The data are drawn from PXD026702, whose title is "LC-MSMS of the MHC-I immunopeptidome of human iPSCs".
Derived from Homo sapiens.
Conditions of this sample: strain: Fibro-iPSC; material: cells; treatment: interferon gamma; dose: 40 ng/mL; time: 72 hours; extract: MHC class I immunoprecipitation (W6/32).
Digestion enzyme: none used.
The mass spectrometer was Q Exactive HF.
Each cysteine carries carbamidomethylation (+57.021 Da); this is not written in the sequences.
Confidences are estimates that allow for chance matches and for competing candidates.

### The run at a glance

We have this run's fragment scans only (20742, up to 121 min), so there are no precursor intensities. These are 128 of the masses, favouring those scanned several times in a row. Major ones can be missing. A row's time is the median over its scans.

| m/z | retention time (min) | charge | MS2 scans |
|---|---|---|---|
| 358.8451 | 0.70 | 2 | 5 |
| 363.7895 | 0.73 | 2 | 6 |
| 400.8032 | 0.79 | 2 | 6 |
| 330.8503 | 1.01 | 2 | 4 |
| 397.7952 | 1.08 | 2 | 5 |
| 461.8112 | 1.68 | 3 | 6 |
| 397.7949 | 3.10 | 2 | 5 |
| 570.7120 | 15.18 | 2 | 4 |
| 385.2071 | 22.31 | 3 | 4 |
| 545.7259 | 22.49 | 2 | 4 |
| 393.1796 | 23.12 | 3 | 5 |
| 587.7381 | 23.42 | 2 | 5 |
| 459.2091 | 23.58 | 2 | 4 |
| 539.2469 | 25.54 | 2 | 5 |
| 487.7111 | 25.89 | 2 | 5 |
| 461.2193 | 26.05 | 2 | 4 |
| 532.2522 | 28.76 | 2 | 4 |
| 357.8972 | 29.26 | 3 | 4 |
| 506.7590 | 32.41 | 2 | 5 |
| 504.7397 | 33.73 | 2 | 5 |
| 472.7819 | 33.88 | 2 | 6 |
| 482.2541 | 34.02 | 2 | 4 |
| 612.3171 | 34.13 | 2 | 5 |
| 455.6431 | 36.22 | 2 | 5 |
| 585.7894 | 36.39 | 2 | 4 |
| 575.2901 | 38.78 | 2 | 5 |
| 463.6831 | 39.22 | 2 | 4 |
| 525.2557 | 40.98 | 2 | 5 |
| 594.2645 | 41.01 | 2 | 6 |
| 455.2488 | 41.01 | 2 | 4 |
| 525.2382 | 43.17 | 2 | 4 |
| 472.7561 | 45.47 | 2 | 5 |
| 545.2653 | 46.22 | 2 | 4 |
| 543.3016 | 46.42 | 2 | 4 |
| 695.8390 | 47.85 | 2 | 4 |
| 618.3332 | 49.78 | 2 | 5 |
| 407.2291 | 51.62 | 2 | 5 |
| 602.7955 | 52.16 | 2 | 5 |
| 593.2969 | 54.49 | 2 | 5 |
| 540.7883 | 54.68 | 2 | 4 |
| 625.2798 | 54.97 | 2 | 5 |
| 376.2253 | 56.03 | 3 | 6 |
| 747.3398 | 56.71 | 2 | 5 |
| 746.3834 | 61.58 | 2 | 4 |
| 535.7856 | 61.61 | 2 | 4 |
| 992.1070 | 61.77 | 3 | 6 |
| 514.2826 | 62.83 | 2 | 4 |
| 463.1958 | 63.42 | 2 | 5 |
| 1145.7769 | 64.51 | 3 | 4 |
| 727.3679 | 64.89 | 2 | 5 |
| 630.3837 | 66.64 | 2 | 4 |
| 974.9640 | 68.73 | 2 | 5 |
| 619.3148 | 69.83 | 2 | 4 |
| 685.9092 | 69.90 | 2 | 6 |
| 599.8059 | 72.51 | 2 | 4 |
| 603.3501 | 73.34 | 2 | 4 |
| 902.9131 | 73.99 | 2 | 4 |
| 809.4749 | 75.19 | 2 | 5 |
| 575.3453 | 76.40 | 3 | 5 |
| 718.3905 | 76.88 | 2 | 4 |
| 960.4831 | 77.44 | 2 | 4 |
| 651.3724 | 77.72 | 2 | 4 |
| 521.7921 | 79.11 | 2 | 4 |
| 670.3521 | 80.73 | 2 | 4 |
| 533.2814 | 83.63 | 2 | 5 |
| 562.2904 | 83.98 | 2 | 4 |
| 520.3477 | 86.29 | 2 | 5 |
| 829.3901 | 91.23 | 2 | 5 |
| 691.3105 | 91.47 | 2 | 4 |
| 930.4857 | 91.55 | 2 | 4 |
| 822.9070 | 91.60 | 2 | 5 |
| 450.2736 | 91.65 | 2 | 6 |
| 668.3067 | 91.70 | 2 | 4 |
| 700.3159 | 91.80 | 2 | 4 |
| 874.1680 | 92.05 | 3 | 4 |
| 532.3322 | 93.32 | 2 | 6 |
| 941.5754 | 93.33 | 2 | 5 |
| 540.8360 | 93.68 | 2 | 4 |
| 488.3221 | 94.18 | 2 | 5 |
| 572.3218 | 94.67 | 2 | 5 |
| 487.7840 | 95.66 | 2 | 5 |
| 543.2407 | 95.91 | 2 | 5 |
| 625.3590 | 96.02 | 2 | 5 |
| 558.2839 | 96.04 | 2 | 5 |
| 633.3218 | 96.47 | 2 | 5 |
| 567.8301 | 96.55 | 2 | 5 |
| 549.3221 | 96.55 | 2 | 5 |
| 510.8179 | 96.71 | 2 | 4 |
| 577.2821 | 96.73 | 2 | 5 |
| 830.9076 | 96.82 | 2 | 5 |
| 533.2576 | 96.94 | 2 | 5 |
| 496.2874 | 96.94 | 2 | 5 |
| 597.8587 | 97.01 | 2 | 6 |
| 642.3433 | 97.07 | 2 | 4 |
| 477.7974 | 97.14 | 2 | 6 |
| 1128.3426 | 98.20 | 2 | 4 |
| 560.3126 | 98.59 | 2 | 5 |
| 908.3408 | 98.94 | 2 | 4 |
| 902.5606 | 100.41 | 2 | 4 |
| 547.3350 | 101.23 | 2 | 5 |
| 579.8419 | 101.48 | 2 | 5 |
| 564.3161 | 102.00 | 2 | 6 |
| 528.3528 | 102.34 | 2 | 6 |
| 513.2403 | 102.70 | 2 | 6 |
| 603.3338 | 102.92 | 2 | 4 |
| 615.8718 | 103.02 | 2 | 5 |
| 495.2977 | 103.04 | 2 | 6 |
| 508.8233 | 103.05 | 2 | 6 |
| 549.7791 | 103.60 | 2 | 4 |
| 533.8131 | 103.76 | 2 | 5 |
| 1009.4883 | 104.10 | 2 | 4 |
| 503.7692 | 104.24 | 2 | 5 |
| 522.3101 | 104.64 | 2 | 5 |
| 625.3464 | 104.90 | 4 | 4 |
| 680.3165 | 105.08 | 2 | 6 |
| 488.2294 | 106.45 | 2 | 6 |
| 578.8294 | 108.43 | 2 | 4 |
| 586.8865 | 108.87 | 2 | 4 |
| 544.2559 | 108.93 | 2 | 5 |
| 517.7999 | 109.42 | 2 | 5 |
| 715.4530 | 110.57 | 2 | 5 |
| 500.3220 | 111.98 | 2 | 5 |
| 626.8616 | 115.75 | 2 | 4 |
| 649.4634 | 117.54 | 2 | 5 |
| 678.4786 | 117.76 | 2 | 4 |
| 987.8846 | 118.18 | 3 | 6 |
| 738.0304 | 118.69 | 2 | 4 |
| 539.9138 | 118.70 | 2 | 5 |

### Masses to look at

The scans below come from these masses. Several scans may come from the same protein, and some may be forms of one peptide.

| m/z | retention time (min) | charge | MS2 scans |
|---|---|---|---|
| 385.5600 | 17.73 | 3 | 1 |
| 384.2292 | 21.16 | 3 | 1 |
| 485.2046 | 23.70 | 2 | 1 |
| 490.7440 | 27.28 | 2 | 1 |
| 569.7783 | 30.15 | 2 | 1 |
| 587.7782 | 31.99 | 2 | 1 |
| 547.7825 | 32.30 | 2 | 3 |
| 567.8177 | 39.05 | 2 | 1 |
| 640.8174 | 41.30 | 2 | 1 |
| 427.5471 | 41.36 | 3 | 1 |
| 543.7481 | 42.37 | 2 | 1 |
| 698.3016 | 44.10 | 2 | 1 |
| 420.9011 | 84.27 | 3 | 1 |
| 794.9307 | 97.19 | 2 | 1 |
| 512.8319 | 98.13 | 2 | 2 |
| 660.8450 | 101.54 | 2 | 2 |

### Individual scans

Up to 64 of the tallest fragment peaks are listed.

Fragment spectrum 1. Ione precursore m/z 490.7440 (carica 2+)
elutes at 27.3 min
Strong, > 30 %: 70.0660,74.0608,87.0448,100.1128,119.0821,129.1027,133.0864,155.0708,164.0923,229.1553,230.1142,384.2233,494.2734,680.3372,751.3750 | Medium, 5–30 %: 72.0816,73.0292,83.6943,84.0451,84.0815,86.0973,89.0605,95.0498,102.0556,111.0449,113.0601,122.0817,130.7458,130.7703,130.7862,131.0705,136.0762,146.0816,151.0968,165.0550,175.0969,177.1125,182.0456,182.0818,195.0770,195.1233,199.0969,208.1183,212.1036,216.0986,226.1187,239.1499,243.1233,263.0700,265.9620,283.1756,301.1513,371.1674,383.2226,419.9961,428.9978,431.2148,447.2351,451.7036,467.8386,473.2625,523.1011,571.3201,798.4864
Putative IDs:
#1 TQAGEGRVY: very strong, 98%
Source protein: Golgi apparatus protein 1 (GLG1, Q92896)
Labelled peaks: 182.0818 y1, 494.2734 y4, 680.3372 y6, 751.3750 y7, 230.1142 b2, 301.1513 b3, 431.2148 y8-H2O²⁺, 212.1036 b2-H2O, 74.0608 a1, 72.0816 imm V, 84.0451 imm E-H2O, 102.0556 imm E, 136.0762 imm Y

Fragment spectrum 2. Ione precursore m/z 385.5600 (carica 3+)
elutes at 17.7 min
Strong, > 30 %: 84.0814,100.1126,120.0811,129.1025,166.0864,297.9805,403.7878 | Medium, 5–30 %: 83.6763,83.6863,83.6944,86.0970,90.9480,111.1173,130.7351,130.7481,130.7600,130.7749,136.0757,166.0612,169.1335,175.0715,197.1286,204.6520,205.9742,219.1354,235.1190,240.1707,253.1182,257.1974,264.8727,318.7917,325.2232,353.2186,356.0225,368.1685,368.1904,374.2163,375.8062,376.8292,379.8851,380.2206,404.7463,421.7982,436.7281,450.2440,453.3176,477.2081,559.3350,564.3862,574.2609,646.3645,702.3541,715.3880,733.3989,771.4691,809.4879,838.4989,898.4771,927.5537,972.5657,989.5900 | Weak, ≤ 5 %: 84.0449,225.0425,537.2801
Putative IDs:
#1 KKPVKPHSSF: very strong, 99%
Source protein: Protein PRRC2C (PRRC2C, Q9Y520)
Labelled peaks: 166.0864 y1, 253.1182 y2, 477.2081 y4, 574.2609 y5, 702.3541 y6, 898.4771 y8, 257.1974 b2, 129.1025 b2²⁺, 453.3176 b4, 989.5900 b9, 240.1707 b2-NH3, 564.3862 b5-NH3, 972.5657 b9-NH3, 379.8851 parent-NH3³⁺, 325.2232 int(KPV), 450.2440 int(KPHS), 559.3350 int(PVKPH), 646.3645 int(PVKPHS), 84.0814 imm K-NH3, 120.0811 imm F

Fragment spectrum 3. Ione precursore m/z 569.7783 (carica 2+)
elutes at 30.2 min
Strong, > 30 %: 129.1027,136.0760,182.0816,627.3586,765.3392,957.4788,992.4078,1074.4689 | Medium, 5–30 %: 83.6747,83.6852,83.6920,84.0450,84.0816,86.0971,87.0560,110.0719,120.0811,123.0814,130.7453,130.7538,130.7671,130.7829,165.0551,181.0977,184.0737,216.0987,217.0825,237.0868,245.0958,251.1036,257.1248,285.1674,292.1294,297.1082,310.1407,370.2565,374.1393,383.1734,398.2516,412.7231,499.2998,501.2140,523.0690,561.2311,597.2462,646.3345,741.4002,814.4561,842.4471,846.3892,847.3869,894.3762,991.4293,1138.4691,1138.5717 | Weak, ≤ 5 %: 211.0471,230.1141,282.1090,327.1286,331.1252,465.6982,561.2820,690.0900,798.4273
Putative IDs:
#1 RQITQNTDY: very strong, 99%
Source protein: Golgi apparatus protein 1 (GLG1, Q92896)
Labelled peaks: 182.0816 y1, 297.1082 y2, 285.1674 b2, 398.2516 b3, 499.2998 b4, 627.3586 b5, 741.4002 b6, 842.4471 b7, 957.4788 b8, 412.7231 b7-H2O²⁺, 370.2565 a3, 814.4561 a7, 331.1252 int(NTD), 84.0450 imm Q-NH3, 86.0971 imm L/I, 87.0560 imm N, 136.0760 imm Y

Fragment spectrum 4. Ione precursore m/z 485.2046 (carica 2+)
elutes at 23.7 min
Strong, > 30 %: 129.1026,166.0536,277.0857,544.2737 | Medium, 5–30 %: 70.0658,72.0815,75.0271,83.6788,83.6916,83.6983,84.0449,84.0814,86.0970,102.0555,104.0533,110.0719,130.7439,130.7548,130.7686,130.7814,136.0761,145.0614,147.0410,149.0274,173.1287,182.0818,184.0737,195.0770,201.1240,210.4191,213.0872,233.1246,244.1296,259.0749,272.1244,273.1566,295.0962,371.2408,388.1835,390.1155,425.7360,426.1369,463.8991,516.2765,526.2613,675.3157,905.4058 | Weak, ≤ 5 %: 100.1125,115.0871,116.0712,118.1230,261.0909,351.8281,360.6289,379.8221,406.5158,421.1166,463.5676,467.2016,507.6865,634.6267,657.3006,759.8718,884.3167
Putative IDs:
#1 SGKDGVMEM[Oxidation]: very strong, 99%
Source protein: Solute carrier family 2, facilitated glucose transporter member 3 (SLC2A3, P11169)
Labelled peaks: 166.0536 y1, 295.0962 y2, 426.1369 y3, 145.0614 b2, 273.1566 b3, 388.1835 b4, 544.2737 b6, 675.3157 b7, 277.0857 y2-H2O, 526.2613 b6-H2O, 657.3006 b7-H2O, 516.2765 a6, 272.1244 int(DGV), 72.0815 imm V, 84.0449 imm E-H2O, 84.0814 imm K-NH3, 102.0555 imm E, 104.0533 imm M

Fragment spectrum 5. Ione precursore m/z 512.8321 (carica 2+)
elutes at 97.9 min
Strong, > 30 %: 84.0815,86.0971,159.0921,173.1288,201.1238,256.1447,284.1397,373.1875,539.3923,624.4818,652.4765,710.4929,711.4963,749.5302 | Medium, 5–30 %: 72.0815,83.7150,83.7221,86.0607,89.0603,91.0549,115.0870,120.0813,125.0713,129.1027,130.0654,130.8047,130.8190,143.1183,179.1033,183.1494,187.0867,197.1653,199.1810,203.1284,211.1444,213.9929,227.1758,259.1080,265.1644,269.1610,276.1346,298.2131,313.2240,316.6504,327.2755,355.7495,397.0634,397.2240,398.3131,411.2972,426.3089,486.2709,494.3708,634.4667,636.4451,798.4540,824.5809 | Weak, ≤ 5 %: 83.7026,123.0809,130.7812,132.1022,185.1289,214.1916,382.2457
Putative IDs:
#1 KLALLLPWA: very strong, 99%
Source protein: Collagen alpha-1(XXVI) chain (COL26A1, Q96A83)
Labelled peaks: 276.1346 y2, 373.1875 y3, 486.2709 y4, 313.2240 b3, 426.3089 b4, 539.3923 b5, 652.4765 b6, 749.5302 b7, 634.4667 b6-H2O, 214.1916 a2, 398.3131 a4, 624.4818 a6, 298.2131 int(LAL), 397.2240 int(LPW), 411.2972 int(LALL), 84.0815 imm K-NH3, 86.0971 imm L/I, 159.0921 imm W

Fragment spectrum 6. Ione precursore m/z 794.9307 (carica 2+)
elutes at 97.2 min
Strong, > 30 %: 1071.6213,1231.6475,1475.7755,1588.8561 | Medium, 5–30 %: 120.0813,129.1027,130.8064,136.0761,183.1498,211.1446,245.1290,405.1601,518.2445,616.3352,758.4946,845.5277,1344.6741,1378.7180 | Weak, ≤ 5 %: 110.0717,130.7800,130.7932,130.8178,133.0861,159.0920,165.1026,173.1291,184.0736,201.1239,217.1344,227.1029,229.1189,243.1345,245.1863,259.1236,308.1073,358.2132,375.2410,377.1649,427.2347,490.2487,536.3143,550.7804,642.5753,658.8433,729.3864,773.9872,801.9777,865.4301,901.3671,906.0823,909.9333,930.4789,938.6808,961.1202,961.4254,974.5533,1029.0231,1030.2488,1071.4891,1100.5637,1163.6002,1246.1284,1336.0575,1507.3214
Putative IDs:
#1 LPFCPESPRFLLI: very strong, 99%
Source protein: Solute carrier family 2, facilitated glucose transporter member 3 (SLC2A3, P11169) (or a close relative)
Labelled peaks: 245.1863 y2, 758.4946 y6, 845.5277 y7, 1071.6213 y9, 536.3143 y9²⁺, 1231.6475 y10, 616.3352 y10²⁺, 1378.7180 y11, 1475.7755 y12, 211.1446 b2, 358.2132 b3, 518.2445 b4, 1344.6741 b11, 729.3864 b12²⁺, 183.1498 a2, 490.2487 a4, 1588.8561 parent, 217.1344 int(PF-CO), 227.1029 int(PE), 245.1290 int(PF), 308.1073 int(FC), 405.1601 int(PFC), 120.0813 imm F

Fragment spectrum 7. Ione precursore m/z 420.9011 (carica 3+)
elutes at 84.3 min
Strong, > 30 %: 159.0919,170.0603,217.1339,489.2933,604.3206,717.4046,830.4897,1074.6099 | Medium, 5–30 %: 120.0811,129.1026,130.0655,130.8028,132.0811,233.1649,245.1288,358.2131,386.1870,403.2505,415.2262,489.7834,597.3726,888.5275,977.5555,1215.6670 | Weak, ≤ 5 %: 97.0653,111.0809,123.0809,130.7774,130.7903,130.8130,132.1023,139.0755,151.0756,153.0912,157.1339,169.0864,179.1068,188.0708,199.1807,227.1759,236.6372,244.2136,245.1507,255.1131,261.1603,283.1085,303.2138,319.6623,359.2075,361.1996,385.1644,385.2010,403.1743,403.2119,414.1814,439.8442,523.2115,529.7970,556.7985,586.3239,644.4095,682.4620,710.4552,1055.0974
Putative IDs:
#1 WPFLIDKRW: very strong, 99%
Source protein: Methionine adenosyltransferase 2 subunit beta (MAT2B, Q9NZL9)
Labelled peaks: 361.1996 y2, 489.2933 y3, 245.1507 y3²⁺, 604.3206 y4, 717.4046 y5, 359.2075 y5²⁺, 830.4897 y6, 977.5555 y7, 1074.6099 y8, 236.6372 y3-NH3²⁺, 403.2119 a3, 415.2262 parent-NH3³⁺, 199.1807 int(LI-CO), 217.1339 int(PF-CO), 227.1759 int(LI), 233.1649 int(FL-CO), 245.1288 int(PF), 261.1603 int(FL), 358.2131 int(PFL), 586.3239 int(PFLID), 120.0811 imm F, 159.0919 imm W

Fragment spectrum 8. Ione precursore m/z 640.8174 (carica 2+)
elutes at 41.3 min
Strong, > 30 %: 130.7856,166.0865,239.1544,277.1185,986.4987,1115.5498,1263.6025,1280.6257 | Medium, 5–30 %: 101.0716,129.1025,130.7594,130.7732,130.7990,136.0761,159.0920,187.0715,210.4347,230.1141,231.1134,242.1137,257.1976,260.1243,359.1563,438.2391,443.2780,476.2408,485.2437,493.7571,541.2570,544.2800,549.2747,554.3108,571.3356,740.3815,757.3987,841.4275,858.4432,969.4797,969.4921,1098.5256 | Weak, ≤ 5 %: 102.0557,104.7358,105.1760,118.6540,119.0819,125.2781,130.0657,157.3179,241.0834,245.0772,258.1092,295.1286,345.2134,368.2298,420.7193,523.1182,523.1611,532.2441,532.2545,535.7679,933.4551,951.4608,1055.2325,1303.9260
Putative IDs:
#1 KKWQGETQEF: very strong, 99%
Source protein: Rho-related GTP-binding protein RhoN (RND2, P52198)
Labelled peaks: 166.0865 y1, 295.1286 y2, 257.1976 b2, 443.2780 b3, 571.3356 b4, 757.3987 b6, 858.4432 b7, 986.4987 b8, 493.7571 b8²⁺, 1115.5498 b9, 277.1185 y2-H2O, 554.3108 b4-NH3, 841.4275 b7-NH3, 420.7193 b7-H2O²⁺, 969.4797 b8-NH3, 485.2437 b8-NH3²⁺, 1098.5256 b9-NH3, 549.2747 b9-H2O²⁺, 1280.6257 parent, 187.0715 int(GE), 230.1141 int(TQ), 258.1092 int(QE), 359.1563 int(ETQ), 101.0716 imm Q, 102.0557 imm E, 159.0920 imm W

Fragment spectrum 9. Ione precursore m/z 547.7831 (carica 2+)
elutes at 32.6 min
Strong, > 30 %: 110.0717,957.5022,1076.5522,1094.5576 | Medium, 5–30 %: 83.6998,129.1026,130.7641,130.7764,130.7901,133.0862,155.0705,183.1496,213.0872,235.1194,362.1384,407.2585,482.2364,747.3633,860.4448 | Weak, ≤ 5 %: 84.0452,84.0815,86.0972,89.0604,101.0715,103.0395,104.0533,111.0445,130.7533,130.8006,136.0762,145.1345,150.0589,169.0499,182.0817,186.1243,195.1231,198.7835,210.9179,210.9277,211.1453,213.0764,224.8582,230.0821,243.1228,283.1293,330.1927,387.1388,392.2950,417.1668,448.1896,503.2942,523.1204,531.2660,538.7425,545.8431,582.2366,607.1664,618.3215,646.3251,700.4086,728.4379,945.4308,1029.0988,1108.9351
Putative IDs:
#1 HPLEDRNTI: very strong, 98%
Source protein: GTP-binding protein 4 (GTPBP4, Q9BZE4)
Labelled peaks: 503.2942 y4, 618.3215 y5, 747.3633 y6, 860.4448 y7, 957.5022 y8, 235.1194 b2, 482.2364 b8²⁺, 330.1927 b3-H2O, 1094.5576 parent, 84.0452 imm E-H2O, 86.0972 imm L/I, 110.0717 imm H

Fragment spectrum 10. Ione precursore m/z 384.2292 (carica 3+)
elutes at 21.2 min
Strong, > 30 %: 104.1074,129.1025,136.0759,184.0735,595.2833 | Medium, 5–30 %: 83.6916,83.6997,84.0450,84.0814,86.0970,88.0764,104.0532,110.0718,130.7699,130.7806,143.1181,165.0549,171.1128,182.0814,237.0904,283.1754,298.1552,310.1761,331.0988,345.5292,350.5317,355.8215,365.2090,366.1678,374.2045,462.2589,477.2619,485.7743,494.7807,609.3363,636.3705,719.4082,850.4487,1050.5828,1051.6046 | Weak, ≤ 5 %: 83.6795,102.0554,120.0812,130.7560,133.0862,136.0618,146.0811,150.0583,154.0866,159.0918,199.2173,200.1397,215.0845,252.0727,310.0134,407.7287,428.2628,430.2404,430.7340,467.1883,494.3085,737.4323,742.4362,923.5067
Putative IDs:
#1 VKWKGKGGKY: strong, 90%
Source protein: Peptidyl-prolyl cis-trans isomerase-like 4 (PPIL4, Q8WUA2)
Labelled peaks: 182.0814 y1, 310.1761 y2, 609.3363 y6, 737.4323 y7, 923.5067 y8, 462.2589 y8²⁺, 1051.6046 y9, 84.0814 imm K-NH3, 136.0759 imm Y, 159.0918 imm W

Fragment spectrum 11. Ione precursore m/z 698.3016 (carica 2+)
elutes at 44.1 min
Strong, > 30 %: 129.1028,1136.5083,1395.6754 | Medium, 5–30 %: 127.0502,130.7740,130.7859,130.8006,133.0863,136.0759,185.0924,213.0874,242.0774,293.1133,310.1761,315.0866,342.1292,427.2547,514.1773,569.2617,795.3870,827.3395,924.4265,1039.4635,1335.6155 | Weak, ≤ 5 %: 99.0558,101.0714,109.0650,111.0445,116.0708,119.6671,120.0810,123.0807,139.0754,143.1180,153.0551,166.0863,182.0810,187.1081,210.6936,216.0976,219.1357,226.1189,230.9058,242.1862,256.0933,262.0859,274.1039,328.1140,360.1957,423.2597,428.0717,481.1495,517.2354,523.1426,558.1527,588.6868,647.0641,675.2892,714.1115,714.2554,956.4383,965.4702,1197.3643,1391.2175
Putative IDs:
#1 GSDPDEGDEALKY: very strong, 99%
Source protein: Inositol 1,4,5-trisphosphate-gated calcium channel ITPR2 (ITPR2, Q14571)
Labelled peaks: 182.0810 y1, 310.1761 y2, 423.2597 y3, 795.3870 y7, 924.4265 y8, 1039.4635 y9, 1136.5083 y10, 127.0502 b2-H2O, 242.0774 b3-H2O, 328.1140 int(DPD), 342.1292 int(PDE), 514.1773 int(PDEGD), 136.0759 imm Y

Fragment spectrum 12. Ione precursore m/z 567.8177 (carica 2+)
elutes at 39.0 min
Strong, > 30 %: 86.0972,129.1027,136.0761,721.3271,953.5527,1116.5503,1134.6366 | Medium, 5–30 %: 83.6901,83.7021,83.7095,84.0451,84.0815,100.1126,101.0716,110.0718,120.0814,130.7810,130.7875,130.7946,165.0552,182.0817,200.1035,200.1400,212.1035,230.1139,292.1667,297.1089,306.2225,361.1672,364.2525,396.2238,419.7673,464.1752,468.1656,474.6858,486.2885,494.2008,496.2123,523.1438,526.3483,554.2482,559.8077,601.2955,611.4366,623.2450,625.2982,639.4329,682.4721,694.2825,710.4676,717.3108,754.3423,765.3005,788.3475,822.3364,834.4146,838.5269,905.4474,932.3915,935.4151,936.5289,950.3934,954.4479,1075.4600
Putative IDs:
#1 RQKLIAQDY: very strong, 99%
Source protein: Golgi apparatus protein 1 (GLG1, Q92896)
Labelled peaks: 182.0817 y1, 297.1089 y2, 526.3483 b4, 639.4329 b5, 710.4676 b6, 838.5269 b7, 419.7673 b7²⁺, 953.5527 b8, 936.5289 b8-NH3, 611.4366 a5, 682.4721 a6, 1134.6366 parent, 84.0451 imm Q-NH3, 84.0815 imm K-NH3, 86.0972 imm L/I, 101.0716 imm Q, 136.0761 imm Y

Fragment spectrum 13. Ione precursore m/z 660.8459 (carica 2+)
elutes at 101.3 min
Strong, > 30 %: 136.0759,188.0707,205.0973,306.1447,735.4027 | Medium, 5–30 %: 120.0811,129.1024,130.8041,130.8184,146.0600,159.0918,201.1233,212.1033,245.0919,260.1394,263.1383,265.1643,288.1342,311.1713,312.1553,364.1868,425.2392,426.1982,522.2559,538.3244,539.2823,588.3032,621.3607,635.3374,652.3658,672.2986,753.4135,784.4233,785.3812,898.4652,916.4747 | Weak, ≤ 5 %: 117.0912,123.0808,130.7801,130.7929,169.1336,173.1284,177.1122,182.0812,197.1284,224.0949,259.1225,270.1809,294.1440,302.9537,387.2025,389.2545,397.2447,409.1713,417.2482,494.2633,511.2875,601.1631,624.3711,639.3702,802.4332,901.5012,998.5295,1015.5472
Putative IDs:
#1 NPVDILTYVTW: very strong, 99%
Source protein: L-lactate dehydrogenase B chain (LDHB, P07195)
Labelled peaks: 205.0973 y1, 306.1447 y2, 212.1033 b2, 311.1713 b3, 426.1982 b4, 539.2823 b5, 652.3658 b6, 753.4135 b7, 916.4747 b8, 1015.5472 b9, 288.1342 y2-H2O, 387.2025 y3-H2O, 294.1440 b3-NH3, 409.1713 b4-NH3, 522.2559 b5-NH3, 635.3374 b6-NH3, 735.4027 b7-H2O, 898.4652 b8-H2O, 511.2875 a5, 624.3711 a6, 169.1336 int(PV-CO), 173.1284 int(VT-CO), 197.1284 int(PV), 201.1233 int(VT), 263.1383 int(YV), 312.1553 int(PVD), 364.1868 int(TYV), 425.2392 int(PVDI), 538.3244 int(PVDIL), 639.3702 int(PVDILT), 136.0759 imm Y, 159.0918 imm W

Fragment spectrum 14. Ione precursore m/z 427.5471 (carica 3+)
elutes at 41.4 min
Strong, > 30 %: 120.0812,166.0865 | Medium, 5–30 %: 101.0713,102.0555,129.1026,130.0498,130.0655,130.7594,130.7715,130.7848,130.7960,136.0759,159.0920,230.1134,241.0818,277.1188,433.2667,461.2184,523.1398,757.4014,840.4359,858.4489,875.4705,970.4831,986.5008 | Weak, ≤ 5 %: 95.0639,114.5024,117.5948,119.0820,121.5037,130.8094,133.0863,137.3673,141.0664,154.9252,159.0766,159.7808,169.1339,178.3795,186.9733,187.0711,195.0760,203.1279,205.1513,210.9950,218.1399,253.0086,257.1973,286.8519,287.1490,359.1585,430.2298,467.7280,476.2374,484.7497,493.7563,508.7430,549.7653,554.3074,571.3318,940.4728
Same neutral mass as scan 8, in a different charge state and at about the same time. The peaks in common include that scan's b2, b4, b6, b7, b8, b8²⁺ and y1.
Putative IDs:
#1 KKWQGETQEF: very strong, 99%
Source protein: Rho-related GTP-binding protein RhoN (RND2, P52198)
Labelled peaks: 166.0865 y1, 257.1973 b2, 129.1026 b2²⁺, 571.3318 b4, 757.4014 b6, 858.4489 b7, 986.5008 b8, 493.7563 b8²⁺, 277.1188 y2-H2O, 554.3074 b4-NH3, 840.4359 b7-H2O, 484.7497 b8-H2O²⁺, 549.7653 b9-NH3²⁺, 159.0766 int(GE-CO), 187.0711 int(GE), 230.1134 int(TQ), 359.1585 int(ETQ), 101.0713 imm Q, 102.0555 imm E, 120.0812 imm F, 159.0920 imm W

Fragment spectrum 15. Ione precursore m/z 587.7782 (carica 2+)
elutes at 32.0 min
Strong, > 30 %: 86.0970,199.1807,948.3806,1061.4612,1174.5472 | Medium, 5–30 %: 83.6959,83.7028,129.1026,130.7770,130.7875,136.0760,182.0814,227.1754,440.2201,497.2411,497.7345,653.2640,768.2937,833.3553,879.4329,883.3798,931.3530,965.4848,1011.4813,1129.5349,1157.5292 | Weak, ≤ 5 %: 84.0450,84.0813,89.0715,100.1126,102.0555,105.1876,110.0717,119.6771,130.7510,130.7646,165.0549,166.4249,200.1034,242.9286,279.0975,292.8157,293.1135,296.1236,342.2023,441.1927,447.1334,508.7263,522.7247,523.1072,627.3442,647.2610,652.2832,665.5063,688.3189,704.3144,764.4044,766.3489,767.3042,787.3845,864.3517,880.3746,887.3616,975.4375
Putative IDs:
#1 ILDERHDNY: very strong, 99%
Source protein: RB1-inducible coiled-coil protein 1 (RB1CC1, Q8TDY2)
Labelled peaks: 182.0814 y1, 296.1236 y2, 704.3144 y5, 833.3553 y6, 948.3806 y7, 1061.4612 y8, 227.1754 b2, 342.2023 b3, 627.3442 b5, 764.4044 b6, 879.4329 b7, 440.2201 b7²⁺, 497.2411 b8²⁺, 279.0975 y2-NH3, 931.3530 y7-NH3, 522.7247 y8-NH3²⁺, 199.1807 a2, 1174.5472 parent, 84.0450 imm E-H2O, 86.0970 imm L/I, 102.0555 imm E, 110.0717 imm H, 136.0760 imm Y

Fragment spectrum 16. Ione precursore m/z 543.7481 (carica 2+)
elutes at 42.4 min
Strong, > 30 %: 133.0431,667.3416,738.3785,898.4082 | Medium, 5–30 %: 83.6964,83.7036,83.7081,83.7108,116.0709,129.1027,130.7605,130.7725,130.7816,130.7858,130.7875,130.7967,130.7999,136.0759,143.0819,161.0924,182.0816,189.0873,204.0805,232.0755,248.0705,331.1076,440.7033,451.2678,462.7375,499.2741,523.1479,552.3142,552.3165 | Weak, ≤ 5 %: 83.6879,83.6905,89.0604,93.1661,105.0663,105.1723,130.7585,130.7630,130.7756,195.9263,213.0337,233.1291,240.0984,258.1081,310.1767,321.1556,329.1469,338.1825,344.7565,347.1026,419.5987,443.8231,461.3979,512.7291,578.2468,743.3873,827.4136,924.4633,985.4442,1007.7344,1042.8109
Putative IDs:
#1 TSCADTLRY: very strong, 99%
Source protein: E3 ubiquitin-protein ligase MGRN1 (MGRN1, O60291)
Labelled peaks: 182.0816 y1, 338.1825 y2, 451.2678 y3, 552.3142 y4, 667.3416 y5, 738.3785 y6, 898.4082 y7, 985.4442 y8, 189.0873 b2, 321.1556 y2-NH3, 440.7033 y7-H2O²⁺, 331.1076 b3-H2O, 161.0924 a2, 204.0805 int(CA-CO), 232.0755 int(CA), 248.0705 int(SC), 347.1026 int(CAD), 133.0431 imm C(cam), 136.0759 imm Y

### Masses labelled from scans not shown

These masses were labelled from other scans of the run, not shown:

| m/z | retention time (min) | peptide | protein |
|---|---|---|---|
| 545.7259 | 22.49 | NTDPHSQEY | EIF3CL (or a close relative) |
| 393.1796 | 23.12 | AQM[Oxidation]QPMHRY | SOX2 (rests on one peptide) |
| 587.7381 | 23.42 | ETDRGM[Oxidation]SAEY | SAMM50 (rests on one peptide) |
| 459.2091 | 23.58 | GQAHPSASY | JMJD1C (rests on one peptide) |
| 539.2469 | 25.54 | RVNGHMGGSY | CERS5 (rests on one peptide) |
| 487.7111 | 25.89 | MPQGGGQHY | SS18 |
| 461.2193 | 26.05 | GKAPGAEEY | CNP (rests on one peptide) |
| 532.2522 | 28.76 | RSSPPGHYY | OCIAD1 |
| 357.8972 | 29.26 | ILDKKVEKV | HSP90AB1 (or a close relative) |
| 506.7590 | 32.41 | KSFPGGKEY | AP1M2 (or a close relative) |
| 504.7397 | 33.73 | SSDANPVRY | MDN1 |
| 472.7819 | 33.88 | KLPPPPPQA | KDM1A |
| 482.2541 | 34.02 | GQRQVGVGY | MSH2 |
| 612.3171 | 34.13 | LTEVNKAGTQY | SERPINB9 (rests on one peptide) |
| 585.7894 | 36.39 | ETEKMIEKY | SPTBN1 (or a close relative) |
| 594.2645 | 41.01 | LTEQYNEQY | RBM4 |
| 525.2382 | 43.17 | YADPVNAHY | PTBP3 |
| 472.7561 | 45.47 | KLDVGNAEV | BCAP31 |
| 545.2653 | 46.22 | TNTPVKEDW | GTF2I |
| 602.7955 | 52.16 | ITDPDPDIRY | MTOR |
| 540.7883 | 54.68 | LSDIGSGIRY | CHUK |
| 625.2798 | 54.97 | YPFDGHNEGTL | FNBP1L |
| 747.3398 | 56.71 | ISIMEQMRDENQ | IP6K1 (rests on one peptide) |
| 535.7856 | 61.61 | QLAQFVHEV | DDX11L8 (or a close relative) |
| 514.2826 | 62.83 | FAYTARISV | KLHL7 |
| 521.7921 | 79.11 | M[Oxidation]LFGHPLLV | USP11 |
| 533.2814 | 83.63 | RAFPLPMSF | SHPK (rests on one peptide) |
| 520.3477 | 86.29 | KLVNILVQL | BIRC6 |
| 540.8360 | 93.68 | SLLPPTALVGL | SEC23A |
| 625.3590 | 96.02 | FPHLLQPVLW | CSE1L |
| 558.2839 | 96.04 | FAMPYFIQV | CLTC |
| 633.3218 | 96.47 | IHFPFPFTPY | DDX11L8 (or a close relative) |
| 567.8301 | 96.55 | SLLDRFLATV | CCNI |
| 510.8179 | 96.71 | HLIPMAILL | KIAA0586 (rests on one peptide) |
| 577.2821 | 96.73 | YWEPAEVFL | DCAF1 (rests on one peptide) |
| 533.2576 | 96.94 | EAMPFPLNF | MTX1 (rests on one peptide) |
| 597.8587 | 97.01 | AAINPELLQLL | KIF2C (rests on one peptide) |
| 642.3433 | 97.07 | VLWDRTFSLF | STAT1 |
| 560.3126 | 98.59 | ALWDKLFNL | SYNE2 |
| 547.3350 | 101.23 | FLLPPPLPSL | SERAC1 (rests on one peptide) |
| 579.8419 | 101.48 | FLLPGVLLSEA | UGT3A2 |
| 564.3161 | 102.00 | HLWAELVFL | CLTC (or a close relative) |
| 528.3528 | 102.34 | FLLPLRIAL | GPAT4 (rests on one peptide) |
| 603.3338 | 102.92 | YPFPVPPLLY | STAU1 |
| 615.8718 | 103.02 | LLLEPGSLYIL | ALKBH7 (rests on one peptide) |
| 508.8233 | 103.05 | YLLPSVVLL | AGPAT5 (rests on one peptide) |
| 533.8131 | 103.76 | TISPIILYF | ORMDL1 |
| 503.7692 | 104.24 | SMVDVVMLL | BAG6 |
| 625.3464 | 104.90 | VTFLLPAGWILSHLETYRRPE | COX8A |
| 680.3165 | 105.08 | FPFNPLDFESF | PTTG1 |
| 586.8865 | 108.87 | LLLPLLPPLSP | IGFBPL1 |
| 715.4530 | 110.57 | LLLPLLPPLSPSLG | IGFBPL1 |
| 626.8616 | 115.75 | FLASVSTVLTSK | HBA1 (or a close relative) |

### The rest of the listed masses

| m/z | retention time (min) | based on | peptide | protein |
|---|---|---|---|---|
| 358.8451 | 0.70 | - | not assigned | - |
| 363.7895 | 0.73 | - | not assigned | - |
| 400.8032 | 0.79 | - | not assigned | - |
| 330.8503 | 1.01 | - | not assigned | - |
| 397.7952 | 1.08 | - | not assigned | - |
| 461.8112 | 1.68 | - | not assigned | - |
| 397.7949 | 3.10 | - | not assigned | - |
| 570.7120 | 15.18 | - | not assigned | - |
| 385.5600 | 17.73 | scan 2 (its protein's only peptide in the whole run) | KKPVKPHSSF | PRRC2C (rests on one peptide) |
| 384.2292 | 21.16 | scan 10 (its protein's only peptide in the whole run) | VKWKGKGGKY | PPIL4 (rests on one peptide) |
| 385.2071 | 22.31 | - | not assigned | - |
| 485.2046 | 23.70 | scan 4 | SGKDGVMEM[Oxidation] | SLC2A3 |
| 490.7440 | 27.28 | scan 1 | TQAGEGRVY | GLG1 |
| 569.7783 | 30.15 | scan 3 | RQITQNTDY | GLG1 |
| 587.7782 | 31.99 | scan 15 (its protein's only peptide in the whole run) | ILDERHDNY | RB1CC1 (rests on one peptide) |
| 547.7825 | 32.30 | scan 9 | HPLEDRNTI | GTPBP4 |
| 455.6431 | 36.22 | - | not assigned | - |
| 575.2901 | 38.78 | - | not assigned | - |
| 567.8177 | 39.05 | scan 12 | RQKLIAQDY | GLG1 |
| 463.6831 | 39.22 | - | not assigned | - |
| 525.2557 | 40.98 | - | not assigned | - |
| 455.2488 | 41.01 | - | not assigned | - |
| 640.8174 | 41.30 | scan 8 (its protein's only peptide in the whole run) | KKWQGETQEF | RND2 (rests on one peptide) |
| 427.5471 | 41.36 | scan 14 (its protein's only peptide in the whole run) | KKWQGETQEF | RND2 (rests on one peptide) |
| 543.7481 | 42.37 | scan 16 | TSCADTLRY | MGRN1 |
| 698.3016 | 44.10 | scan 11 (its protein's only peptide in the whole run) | GSDPDEGDEALKY | ITPR2 (rests on one peptide) |
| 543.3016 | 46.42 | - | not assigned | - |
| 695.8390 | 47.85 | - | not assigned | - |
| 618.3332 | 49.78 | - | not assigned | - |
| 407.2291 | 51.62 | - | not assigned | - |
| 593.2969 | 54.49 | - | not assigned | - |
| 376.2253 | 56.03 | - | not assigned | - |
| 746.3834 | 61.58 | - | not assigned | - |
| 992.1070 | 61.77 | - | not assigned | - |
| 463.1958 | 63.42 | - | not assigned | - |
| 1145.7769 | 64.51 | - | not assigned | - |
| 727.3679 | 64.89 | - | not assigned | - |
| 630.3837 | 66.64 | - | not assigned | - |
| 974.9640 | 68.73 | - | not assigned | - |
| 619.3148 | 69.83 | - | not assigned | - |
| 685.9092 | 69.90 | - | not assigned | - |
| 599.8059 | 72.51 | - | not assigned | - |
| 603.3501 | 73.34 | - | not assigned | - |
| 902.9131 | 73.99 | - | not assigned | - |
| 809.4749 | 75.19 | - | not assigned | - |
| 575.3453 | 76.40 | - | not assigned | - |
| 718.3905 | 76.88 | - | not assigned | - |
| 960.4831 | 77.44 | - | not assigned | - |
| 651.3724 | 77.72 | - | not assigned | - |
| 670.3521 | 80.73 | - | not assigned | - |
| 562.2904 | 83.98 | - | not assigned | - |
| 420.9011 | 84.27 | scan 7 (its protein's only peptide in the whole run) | WPFLIDKRW | MAT2B (rests on one peptide) |
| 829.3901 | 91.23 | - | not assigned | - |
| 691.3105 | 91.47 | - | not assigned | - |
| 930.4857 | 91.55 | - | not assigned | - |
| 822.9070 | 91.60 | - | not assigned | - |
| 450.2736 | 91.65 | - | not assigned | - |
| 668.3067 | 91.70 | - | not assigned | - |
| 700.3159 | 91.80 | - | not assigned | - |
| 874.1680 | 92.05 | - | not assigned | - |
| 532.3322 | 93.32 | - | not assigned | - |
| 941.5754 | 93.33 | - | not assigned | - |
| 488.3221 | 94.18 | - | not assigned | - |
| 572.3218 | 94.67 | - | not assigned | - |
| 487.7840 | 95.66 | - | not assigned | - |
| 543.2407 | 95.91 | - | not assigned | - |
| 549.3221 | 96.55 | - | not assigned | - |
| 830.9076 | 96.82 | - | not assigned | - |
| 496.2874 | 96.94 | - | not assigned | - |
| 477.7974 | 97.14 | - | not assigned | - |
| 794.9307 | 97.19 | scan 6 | LPFCPESPRFLLI | SLC2A3 (or a close relative) |
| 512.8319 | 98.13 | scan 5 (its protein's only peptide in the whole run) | KLALLLPWA | COL26A1 (rests on one peptide) |
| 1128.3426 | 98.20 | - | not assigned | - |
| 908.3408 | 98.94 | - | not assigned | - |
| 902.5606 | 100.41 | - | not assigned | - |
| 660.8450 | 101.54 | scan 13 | NPVDILTYVTW | LDHB |
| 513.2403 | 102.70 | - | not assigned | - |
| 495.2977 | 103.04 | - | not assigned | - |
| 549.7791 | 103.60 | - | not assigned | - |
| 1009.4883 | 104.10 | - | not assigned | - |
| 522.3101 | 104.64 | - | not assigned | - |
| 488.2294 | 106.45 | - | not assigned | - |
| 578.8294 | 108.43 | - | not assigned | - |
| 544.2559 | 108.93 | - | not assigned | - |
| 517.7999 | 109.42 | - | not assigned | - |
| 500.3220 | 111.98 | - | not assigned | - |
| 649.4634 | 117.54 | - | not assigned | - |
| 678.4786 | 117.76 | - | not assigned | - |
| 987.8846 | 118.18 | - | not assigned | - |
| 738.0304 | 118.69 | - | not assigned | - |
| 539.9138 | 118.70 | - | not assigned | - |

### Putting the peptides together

- Scans 1, 3 and 12: 3 peptides of Golgi apparatus protein 1 (GLG1, Q92896). These scans cover residues 327-335, 358-366 and 924-932 of its 1179 residues.
- Scans 4 and 6: 2 peptides of Solute carrier family 2, facilitated glucose transporter member 3 (SLC2A3, P11169). These scans cover residues 202-214 and 475-483 of its 496 residues. 1 of the peptides could also come from a close relative.